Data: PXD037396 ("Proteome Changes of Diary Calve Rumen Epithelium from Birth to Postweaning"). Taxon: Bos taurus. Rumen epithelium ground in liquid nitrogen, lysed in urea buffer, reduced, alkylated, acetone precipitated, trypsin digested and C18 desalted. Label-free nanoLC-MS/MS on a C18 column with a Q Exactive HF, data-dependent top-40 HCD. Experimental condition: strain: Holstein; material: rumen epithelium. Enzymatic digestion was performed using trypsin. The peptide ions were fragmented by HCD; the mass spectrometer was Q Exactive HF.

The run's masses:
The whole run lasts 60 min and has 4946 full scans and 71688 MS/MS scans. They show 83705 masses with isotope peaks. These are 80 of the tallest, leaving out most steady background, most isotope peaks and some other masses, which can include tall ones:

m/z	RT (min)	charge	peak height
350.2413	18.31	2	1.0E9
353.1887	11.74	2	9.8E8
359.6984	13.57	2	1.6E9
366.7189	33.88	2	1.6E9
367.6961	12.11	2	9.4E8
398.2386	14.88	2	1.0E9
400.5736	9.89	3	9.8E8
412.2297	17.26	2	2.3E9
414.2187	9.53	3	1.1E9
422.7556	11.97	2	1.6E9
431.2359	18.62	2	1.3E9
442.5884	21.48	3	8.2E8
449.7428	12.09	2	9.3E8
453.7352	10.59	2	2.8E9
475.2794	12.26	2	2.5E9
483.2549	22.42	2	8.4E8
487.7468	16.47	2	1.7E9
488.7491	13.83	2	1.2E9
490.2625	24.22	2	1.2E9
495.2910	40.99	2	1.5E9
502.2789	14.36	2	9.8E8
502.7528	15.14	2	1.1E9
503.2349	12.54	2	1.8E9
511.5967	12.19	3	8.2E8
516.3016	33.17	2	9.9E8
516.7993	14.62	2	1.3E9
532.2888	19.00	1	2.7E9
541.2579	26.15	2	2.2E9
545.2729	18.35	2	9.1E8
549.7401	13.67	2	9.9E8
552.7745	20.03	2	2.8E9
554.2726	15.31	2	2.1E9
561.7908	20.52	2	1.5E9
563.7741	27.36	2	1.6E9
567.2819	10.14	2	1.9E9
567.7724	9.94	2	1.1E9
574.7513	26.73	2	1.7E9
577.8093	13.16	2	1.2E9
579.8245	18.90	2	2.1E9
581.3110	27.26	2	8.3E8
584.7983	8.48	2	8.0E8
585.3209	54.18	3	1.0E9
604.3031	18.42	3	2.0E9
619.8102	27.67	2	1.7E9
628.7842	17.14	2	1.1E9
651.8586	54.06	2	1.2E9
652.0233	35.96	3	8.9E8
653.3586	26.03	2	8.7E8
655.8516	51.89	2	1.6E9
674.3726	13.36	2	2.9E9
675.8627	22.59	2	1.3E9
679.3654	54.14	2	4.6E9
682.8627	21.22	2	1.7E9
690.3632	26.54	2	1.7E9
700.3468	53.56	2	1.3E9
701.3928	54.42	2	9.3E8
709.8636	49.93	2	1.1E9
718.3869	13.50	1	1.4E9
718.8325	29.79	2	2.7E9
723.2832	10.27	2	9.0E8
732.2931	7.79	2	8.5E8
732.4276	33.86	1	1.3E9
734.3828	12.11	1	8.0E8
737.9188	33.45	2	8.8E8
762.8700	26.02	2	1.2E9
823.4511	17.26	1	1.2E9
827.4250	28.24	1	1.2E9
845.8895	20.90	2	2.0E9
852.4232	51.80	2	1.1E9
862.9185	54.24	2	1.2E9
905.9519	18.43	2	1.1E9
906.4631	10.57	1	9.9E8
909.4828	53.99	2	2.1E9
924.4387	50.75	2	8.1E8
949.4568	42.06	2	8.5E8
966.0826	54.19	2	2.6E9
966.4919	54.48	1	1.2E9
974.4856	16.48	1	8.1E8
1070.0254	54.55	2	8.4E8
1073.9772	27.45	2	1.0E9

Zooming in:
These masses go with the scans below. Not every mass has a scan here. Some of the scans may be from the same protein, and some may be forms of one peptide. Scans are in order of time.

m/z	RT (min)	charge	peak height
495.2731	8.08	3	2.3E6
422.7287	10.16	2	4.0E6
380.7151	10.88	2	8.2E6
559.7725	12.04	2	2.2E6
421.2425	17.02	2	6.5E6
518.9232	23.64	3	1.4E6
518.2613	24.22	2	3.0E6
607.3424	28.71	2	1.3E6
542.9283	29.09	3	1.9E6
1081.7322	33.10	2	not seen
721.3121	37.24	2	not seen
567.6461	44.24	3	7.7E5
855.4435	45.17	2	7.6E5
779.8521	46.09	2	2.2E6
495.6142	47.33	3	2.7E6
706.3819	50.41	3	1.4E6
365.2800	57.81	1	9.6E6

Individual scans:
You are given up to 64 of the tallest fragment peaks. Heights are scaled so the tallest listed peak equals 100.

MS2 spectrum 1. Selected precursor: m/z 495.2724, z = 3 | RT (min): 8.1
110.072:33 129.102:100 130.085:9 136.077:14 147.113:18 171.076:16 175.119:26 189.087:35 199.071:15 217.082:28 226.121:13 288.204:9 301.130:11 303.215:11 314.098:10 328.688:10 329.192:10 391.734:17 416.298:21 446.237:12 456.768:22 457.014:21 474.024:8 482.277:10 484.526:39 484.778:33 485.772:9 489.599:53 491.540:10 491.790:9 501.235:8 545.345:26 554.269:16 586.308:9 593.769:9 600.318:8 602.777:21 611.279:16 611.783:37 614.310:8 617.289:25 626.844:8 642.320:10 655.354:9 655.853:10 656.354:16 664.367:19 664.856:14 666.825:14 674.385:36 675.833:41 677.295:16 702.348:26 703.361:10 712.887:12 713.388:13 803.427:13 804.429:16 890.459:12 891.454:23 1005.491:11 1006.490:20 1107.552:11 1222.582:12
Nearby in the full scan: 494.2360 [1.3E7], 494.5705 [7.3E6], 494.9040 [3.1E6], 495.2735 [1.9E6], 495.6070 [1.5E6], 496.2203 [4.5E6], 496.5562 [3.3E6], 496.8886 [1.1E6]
Peptide call: RQEVLRPSQGTGR
Conf.: 0.90
Source protein: Rab GTPase-binding effector protein 2 (RABEP2, A4FUG8)
Fragment assignments: 489.599 -> p-NH3+++; 702.348 -> y7+; 175.119 -> y1+; 664.367 -> y12++; 391.734 -> b6++; 655.853 -> y12-NH3++; 655.354 -> b12++; 600.318 -> y11++; 501.235 -> y5-NH3+; 626.844 -> b11++

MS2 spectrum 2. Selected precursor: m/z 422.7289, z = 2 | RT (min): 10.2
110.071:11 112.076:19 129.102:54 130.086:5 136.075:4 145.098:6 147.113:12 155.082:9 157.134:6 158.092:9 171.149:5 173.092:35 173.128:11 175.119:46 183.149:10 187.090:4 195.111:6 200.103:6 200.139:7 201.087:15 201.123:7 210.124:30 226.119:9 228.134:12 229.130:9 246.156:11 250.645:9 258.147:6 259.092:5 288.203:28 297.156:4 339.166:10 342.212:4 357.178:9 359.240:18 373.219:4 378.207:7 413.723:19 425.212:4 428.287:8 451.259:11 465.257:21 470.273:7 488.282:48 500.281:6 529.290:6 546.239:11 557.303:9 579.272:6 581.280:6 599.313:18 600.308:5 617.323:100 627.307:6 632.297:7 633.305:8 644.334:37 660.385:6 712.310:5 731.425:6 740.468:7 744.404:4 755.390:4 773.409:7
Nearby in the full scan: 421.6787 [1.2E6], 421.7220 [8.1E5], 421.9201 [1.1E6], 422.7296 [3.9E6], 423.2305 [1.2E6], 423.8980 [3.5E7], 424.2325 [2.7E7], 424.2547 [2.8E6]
Peptide call: VQEELAR
Conf.: 0.90
Other possibilities: DGALELAR, probability 0.05
The fragments do not clearly separate these candidates.
Source protein: E3 ubiquitin-protein ligase TRIM32 (TRIM32, F6RLZ6)
Fragment assignments (first sequence): 617.323 -> y5+; 488.282 -> y4+; 175.119 -> y1+; 210.124 -> b2-H2O+; 413.723 -> p-H2O++; 359.240 -> y3+; 228.134 -> b2+; 246.156 -> y2+; 339.166 -> b3-H2O+; 357.178 -> b3+; 158.092 -> y1-NH3+; 229.130 -> y2-NH3+; 200.139 -> a2+; 470.273 -> y4-H2O+; 259.092 -> internal EE; 342.212 -> y3-NH3+

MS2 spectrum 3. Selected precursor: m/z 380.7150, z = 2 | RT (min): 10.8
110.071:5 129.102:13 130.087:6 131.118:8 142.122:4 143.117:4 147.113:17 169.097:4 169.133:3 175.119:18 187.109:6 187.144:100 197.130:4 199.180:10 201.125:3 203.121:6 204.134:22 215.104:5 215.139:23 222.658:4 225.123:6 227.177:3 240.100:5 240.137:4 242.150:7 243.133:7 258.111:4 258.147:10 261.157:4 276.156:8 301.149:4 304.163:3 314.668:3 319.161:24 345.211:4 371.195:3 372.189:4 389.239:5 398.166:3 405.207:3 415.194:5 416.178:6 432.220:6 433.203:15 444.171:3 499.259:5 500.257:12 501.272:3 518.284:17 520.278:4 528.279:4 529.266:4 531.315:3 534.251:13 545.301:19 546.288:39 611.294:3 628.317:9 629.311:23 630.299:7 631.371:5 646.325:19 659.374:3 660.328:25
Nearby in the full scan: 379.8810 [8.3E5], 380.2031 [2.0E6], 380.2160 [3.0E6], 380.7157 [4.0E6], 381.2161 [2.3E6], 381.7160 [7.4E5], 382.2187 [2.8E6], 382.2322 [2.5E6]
Peptide call: EIKEGGK
Conf.: 0.98
Source protein: StAR-related lipid transfer protein 9 (STARD9, A0A3Q1MJN2)
Fragment assignments: 215.139 -> a2+; 204.134 -> y2+; 147.113 -> y1+; 518.284 -> y5+; 129.102 -> y1-H2O+; 243.133 -> b2+; 225.123 -> b2-H2O+; 130.087 -> y1-NH3+; 187.109 -> y2-NH3+; 631.371 -> y6+; 261.157 -> y3+; 372.189 -> y4-H2O+; 501.272 -> y5-NH3+

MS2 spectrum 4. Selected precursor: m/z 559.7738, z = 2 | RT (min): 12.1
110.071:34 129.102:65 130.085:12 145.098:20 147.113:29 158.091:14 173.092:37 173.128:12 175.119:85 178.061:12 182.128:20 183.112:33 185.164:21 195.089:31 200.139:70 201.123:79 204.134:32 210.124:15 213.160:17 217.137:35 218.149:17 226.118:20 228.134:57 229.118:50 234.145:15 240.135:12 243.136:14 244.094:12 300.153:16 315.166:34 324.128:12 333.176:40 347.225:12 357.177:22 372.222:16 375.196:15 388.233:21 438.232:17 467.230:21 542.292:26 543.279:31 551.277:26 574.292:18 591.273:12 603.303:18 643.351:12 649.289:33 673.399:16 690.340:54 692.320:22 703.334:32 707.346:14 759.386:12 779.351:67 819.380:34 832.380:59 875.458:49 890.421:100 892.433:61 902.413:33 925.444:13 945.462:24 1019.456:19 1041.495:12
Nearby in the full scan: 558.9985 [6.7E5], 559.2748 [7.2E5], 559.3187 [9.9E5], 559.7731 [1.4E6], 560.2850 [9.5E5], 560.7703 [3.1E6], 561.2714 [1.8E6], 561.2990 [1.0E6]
Peptide call: VEAESGELER
Conf.: 0.90
Source protein: Rab GTPase-binding effector protein 2 (RABEP2, A4FUG8)
Fragment assignments: 890.421 -> y8+; 175.119 -> y1+; 201.123 -> a2+; 690.340 -> y6+; 229.118 -> b2+; 819.380 -> y7+; 1019.456 -> y9+; 603.303 -> y5+; 300.153 -> b3+; 158.091 -> y1-NH3+

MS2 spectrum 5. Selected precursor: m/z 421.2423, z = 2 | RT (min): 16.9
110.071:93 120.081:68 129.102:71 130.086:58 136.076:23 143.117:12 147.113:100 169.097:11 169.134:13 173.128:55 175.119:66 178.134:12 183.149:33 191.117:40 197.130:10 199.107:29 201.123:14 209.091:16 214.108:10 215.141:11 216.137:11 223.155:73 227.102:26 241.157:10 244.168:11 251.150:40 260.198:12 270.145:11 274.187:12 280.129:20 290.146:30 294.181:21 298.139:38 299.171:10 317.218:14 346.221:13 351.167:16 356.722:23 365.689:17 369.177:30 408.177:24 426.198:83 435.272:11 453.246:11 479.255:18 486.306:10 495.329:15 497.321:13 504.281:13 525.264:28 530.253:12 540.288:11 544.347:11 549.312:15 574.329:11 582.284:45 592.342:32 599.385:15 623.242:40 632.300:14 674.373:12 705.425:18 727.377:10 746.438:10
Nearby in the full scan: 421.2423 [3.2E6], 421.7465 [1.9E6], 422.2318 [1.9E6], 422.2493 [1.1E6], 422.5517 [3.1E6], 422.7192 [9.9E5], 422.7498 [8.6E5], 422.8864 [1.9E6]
Peptide call: YLFTGLK
Conf.: 0.45
Other possibilities: AVQPEGLK, probability 0.15; other, probability 0.40
The fragments do not clearly separate these candidates.
Source protein: Ubiquitin carboxyl-terminal hydrolase 14 (USP14, Q0IIF7), if the peptide is right
Fragment assignments (first sequence): 147.113 -> y1+; 129.102 -> y1-H2O+; 120.081 -> imm. F; 130.086 -> y1-NH3+; 582.284 -> b5+; 525.264 -> b4+; 136.076 -> imm. Y; 317.218 -> y3+; 201.123 -> y4-NH3++; 260.198 -> y2+

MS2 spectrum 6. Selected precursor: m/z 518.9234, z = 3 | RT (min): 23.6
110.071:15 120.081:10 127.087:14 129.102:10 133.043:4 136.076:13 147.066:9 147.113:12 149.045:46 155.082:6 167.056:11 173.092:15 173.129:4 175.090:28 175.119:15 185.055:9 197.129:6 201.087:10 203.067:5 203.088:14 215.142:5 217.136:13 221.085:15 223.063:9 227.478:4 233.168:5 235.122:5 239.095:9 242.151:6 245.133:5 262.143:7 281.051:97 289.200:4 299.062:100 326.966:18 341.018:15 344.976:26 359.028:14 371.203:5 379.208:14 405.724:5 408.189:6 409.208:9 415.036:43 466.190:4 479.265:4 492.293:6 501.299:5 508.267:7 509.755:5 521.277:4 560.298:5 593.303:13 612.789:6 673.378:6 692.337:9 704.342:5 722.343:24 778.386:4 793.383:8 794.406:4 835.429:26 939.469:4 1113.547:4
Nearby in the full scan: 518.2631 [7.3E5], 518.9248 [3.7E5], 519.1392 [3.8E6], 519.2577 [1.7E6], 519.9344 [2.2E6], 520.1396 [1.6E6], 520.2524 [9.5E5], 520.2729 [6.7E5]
Peptide call: AELQETDLFHHSK
Conf.: 0.90
Source protein: Procollagen-lysine,2-oxoglutarate 5-dioxygenase 1 (PLOD1, O77588)
Fragment assignments: 173.092 -> a2+; 110.071 -> imm. H; 147.113 -> y1+; 201.087 -> b2+; 129.102 -> y1-H2O+; 120.081 -> imm. F; 508.267 -> y4+; 612.789 -> y10-NH3++; 371.203 -> y3+; 1113.547 -> y9+

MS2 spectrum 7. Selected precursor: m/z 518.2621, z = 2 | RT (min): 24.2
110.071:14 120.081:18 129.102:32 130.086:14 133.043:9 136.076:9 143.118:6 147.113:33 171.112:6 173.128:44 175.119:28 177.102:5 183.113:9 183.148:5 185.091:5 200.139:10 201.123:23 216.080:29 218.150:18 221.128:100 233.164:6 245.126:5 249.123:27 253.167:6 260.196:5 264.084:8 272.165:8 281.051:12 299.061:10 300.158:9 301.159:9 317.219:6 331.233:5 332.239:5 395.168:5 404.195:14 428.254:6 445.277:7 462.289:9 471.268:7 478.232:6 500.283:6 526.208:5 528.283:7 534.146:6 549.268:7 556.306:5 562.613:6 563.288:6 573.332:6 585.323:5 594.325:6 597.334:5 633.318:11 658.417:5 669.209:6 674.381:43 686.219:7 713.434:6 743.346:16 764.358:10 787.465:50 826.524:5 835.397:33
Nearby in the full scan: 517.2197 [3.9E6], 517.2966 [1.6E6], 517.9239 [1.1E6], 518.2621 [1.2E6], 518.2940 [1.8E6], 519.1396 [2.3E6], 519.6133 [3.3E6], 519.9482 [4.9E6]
Peptide call: no reliable match

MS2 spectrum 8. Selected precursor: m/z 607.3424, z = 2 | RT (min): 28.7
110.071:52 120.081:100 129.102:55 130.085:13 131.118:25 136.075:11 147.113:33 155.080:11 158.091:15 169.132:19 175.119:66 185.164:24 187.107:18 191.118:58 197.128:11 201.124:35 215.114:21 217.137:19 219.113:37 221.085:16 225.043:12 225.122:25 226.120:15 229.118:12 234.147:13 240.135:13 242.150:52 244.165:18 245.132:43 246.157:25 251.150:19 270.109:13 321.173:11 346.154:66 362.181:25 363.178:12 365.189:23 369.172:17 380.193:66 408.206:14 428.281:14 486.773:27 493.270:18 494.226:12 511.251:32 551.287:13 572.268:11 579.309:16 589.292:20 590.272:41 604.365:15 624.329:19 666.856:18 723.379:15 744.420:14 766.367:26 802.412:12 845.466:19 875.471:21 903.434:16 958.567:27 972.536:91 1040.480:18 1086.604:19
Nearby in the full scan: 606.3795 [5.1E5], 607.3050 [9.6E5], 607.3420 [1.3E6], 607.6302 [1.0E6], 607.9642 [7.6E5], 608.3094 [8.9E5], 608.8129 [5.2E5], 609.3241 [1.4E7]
Peptide call: LQPGDVAAITTK
Conf.: 0.90
Source protein: SKI2 subunit of superkiller complex (SKIC2, A0ABI0P467)
Fragment assignments: 972.536 -> y10+; 129.102 -> y1-H2O+; 242.150 -> b2+; 147.113 -> y1+; 511.251 -> b5+; 486.773 -> y10++; 225.122 -> b2-NH3+; 604.365 -> y6+; 130.085 -> y1-NH3+; 494.226 -> b5-NH3+

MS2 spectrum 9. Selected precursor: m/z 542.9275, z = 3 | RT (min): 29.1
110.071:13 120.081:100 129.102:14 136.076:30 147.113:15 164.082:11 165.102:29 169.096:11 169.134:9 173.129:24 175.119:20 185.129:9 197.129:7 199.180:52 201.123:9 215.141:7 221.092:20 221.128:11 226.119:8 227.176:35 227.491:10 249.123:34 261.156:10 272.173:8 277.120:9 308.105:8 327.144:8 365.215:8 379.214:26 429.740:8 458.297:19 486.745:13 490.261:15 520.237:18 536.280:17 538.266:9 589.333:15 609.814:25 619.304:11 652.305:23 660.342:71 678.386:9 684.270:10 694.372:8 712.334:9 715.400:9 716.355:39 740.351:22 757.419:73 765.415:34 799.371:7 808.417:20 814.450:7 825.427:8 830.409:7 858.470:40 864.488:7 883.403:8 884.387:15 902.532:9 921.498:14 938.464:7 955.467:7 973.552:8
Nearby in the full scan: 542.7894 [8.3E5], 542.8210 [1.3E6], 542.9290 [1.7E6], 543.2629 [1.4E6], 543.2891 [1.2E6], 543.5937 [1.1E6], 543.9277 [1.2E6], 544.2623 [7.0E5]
Peptide call: FC[Carbamidomethyl]TFVQEAESRPR
Conf.: 0.99
Source protein: Rho guanine nucleotide exchange factor 1 (ARHGEF1, A0AAA9TE39)
Fragment assignments: 120.081 -> imm. F; 660.342 -> y11++; 609.814 -> y10++; 740.351 -> y12++; 175.119 -> y1+; 536.280 -> y9++; 486.745 -> y8++; 308.105 -> b2+; 272.173 -> y2+; 955.467 -> y8-NH3+

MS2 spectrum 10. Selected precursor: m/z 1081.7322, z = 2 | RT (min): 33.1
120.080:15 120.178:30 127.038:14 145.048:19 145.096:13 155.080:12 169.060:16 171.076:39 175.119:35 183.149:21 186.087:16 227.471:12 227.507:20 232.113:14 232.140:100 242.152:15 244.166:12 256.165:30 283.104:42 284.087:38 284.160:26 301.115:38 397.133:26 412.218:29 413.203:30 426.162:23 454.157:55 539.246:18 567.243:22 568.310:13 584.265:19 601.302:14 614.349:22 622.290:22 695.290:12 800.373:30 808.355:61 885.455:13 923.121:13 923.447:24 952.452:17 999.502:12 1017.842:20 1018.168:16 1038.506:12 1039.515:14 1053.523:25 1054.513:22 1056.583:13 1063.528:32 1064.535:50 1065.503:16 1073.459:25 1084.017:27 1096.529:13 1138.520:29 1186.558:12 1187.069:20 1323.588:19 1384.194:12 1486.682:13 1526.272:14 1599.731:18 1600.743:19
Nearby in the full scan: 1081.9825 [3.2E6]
Peptide call: unknown

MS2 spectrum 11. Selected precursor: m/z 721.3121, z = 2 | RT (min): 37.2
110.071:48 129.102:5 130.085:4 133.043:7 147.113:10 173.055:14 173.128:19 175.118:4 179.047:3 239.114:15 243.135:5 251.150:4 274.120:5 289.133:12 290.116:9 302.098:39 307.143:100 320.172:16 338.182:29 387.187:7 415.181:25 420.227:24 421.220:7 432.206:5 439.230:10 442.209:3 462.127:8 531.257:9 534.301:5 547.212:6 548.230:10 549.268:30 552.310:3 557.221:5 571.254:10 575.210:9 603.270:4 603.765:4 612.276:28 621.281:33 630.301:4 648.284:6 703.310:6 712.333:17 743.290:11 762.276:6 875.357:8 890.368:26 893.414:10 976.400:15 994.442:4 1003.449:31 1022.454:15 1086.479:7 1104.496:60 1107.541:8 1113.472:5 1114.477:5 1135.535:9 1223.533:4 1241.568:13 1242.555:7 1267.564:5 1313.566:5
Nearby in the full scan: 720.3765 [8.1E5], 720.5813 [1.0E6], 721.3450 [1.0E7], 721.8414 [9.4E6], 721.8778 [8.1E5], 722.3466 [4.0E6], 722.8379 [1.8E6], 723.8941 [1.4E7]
Peptide call: no confident match

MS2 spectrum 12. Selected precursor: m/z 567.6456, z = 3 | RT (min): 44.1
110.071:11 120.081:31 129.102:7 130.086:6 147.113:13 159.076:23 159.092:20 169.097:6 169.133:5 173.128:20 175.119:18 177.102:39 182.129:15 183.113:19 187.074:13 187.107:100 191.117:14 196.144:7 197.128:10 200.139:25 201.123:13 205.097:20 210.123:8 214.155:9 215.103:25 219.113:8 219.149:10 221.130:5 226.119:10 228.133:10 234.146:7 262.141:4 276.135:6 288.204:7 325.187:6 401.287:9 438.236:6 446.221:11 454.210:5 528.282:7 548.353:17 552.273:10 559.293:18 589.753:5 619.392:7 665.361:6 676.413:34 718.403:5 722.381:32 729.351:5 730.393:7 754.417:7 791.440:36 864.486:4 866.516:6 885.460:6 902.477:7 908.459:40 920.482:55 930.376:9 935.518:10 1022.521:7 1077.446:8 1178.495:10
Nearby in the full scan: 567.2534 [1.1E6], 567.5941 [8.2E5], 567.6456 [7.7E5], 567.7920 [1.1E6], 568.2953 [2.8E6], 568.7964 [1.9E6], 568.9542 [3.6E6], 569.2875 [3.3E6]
Peptide call: QLPQVLHMSELLHR
Conf.: 0.80
Other possibilities: other, probability 0.20
Source protein: SKI2 subunit of superkiller complex (SKIC2, A0ABI0P467), if the peptide is right
Fragment assignments: 559.293 -> y9-H2O++; 175.119 -> y1+; 110.071 -> imm. H; 214.155 -> a2+; 1022.521 -> y8+; 754.417 -> y6+; 730.393 -> y12++; 885.460 -> y7+
Probably co-isolated: DVEDGAFLLR, charge 2, m/z 567.79; its peaks: 215.103 -> b2+; 288.204 -> y2+; 401.287 -> y3+; 548.353 -> y4+; 619.392 -> y5+; 676.413 -> y6+; 791.440 -> y7+; 920.482 -> y8+

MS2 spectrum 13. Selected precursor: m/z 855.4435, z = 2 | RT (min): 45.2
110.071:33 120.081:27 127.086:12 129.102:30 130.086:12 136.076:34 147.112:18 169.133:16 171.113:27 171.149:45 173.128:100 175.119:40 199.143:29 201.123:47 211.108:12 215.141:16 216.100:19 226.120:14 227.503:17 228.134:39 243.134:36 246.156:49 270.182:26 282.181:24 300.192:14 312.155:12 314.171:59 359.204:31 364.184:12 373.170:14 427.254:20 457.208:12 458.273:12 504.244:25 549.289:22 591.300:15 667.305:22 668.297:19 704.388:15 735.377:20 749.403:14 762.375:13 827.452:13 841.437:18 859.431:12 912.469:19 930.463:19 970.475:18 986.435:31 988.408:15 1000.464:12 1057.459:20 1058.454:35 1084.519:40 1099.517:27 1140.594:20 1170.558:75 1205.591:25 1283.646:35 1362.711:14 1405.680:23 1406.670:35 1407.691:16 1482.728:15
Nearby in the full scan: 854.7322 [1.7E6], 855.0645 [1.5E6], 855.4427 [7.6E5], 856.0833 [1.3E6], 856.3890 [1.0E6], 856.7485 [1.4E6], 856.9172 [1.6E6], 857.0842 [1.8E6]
Peptide call: LEALIAEEHLMVDAR
Conf.: 0.99
Source protein: Nudix hydrolase 5 (NUDT5, A0ABI0NQX7)
Fragment assignments: 1170.558 -> y10+; 314.171 -> b3+; 246.156 -> y2+; 175.119 -> y1+; 243.134 -> b2+; 1283.646 -> y11+; 110.071 -> imm. H; 1099.517 -> y9+; 427.254 -> b4+; 970.475 -> y8+; 841.437 -> y7+; 215.141 -> a2+; 591.300 -> y5+
Probably co-isolated: VQNDIDIYSLTVDSK, charge 2, m/z 855.43; its peaks: 147.112 -> y1+; 228.134 -> b2+; 457.208 -> b4+; 549.289 -> y5+; 749.403 -> y7+; 912.469 -> y8+; 1482.728 -> y13+

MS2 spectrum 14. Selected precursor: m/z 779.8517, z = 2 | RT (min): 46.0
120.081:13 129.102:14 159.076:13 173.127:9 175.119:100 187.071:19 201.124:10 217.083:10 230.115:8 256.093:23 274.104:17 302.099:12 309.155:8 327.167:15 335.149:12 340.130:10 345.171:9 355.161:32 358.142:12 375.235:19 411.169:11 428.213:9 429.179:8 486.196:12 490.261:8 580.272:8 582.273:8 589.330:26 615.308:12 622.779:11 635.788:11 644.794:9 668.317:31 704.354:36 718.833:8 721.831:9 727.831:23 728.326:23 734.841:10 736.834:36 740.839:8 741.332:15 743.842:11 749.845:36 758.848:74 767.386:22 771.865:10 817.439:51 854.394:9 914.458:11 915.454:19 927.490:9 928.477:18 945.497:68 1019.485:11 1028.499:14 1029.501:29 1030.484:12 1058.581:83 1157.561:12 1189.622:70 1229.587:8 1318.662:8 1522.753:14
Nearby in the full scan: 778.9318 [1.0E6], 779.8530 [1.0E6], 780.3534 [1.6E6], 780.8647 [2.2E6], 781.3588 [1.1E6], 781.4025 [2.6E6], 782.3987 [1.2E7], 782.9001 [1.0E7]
Peptide call: DADTQNFVSFVC[Carbamidomethyl]R
Conf.: 0.99
Source protein: Enoyl-CoA delta isomerase 1, mitochondrial (DCI, Q2NL38)
Fragment assignments: 175.119 -> y1+; 668.317 -> y5+; 767.386 -> y6+; 187.071 -> b2+; 274.104 -> a3+; 1028.499 -> y8+; 120.081 -> imm. F; 159.076 -> a2+; 302.099 -> b3+; 335.149 -> y2+; 914.458 -> y7+

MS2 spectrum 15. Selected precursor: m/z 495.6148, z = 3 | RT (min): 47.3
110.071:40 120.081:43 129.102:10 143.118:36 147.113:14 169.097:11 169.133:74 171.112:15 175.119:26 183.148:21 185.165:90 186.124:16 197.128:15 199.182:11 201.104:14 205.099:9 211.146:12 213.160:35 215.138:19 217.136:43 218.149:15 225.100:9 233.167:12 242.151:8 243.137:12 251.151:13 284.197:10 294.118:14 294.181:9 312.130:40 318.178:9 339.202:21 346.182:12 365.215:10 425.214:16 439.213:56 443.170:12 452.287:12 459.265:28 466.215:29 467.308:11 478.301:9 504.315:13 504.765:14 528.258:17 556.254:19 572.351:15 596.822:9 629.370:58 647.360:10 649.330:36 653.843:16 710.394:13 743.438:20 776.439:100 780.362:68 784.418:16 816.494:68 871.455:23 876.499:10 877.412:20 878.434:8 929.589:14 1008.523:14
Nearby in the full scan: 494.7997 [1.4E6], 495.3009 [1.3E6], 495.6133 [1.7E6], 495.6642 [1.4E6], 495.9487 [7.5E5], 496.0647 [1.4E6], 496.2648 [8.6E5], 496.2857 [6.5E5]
Peptide call: LMSSHLPIQLFAK
Conf.: 0.99
Source protein: Sulfotransferase (SULT2B1, A1A4N6)
Fragment assignments: 816.494 -> y7+; 120.081 -> imm. F; 217.136 -> a2+; 110.071 -> imm. H; 556.254 -> b5+; 528.258 -> a5+; 218.149 -> y2+; 929.589 -> y8+; 147.113 -> y1+; 365.215 -> y3+; 129.102 -> y1-H2O+; 478.301 -> y4+

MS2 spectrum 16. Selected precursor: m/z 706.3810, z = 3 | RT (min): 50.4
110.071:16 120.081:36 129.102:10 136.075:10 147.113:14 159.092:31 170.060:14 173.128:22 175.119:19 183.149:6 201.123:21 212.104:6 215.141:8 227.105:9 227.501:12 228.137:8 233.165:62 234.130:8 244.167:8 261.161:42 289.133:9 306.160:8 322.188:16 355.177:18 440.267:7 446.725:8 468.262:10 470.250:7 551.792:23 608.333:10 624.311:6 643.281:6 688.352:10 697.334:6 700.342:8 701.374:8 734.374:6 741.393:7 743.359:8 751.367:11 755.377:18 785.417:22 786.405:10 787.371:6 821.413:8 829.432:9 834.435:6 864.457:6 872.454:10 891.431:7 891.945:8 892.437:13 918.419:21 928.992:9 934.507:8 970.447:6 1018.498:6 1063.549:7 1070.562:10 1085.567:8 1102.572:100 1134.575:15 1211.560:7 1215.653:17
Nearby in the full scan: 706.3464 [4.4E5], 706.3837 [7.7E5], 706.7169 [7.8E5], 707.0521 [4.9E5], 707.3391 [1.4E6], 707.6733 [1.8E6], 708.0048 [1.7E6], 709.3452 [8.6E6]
Peptide call: LFLSSPAWLPLHGVEHSAR
Conf.: 0.99
Source protein: SKI2 subunit of superkiller complex (SKIC2, A0ABI0P467)
Fragment assignments: 1102.572 -> y10+; 233.165 -> a2+; 261.161 -> b2+; 120.081 -> imm. F; 159.092 -> imm. W; 551.792 -> y10++; 785.417 -> y14++; 173.128 -> internal LS-CO; 201.123 -> internal LS; 175.119 -> y1+; 355.177 -> internal PAW; 755.377 -> y7+; 1215.653 -> y11+; 110.071 -> imm. H; 892.437 -> y8+; 468.262 -> internal PAWL; 872.454 -> y16++; 608.333 -> y11++; 928.992 -> y17++; 446.725 -> y8++; 701.374 -> y12++; 470.250 -> y4+

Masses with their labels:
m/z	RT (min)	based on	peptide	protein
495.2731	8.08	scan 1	RQEVLRPSQGTGR	RABEP2
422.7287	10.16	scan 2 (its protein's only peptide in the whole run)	VQEELAR	TRIM32 (rests on one peptide)
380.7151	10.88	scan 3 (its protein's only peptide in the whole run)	EIKEGGK	STARD9 (rests on one peptide)
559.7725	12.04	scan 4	VEAESGELER	RABEP2
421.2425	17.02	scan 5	YLFTGLK (only a guess)	USP14, if the peptide is right
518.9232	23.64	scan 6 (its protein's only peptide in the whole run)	AELQETDLFHHSK	PLOD1 (rests on one peptide)
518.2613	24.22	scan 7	unlabelled	-
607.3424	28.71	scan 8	LQPGDVAAITTK	SKIC2
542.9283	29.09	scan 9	FC[Carbamidomethyl]TFVQEAESRPR	ARHGEF1
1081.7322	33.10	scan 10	unlabelled	-
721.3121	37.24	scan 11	unlabelled	-
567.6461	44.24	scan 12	QLPQVLHMSELLHR (uncertain)	SKIC2, if the peptide is right
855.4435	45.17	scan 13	LEALIAEEHLMVDAR	NUDT5
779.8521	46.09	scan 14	DADTQNFVSFVC[Carbamidomethyl]R	DCI
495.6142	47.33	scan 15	LMSSHLPIQLFAK	SULT2B1
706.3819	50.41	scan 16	LFLSSPAWLPLHGVEHSAR	SKIC2
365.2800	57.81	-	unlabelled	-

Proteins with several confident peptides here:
- Scans 1 and 4: 2 peptides of Rab GTPase-binding effector protein 2 (RABEP2, A4FUG8). These scans cover residues 32-41 and 498-510 of its 585 residues.
- Scans 8 and 16: 2 peptides of SKI2 subunit of superkiller complex (SKIC2, A0ABI0P467). These scans cover residues 61-79 and 920-931 of its 1246 residues. Scan 12 may belong here too.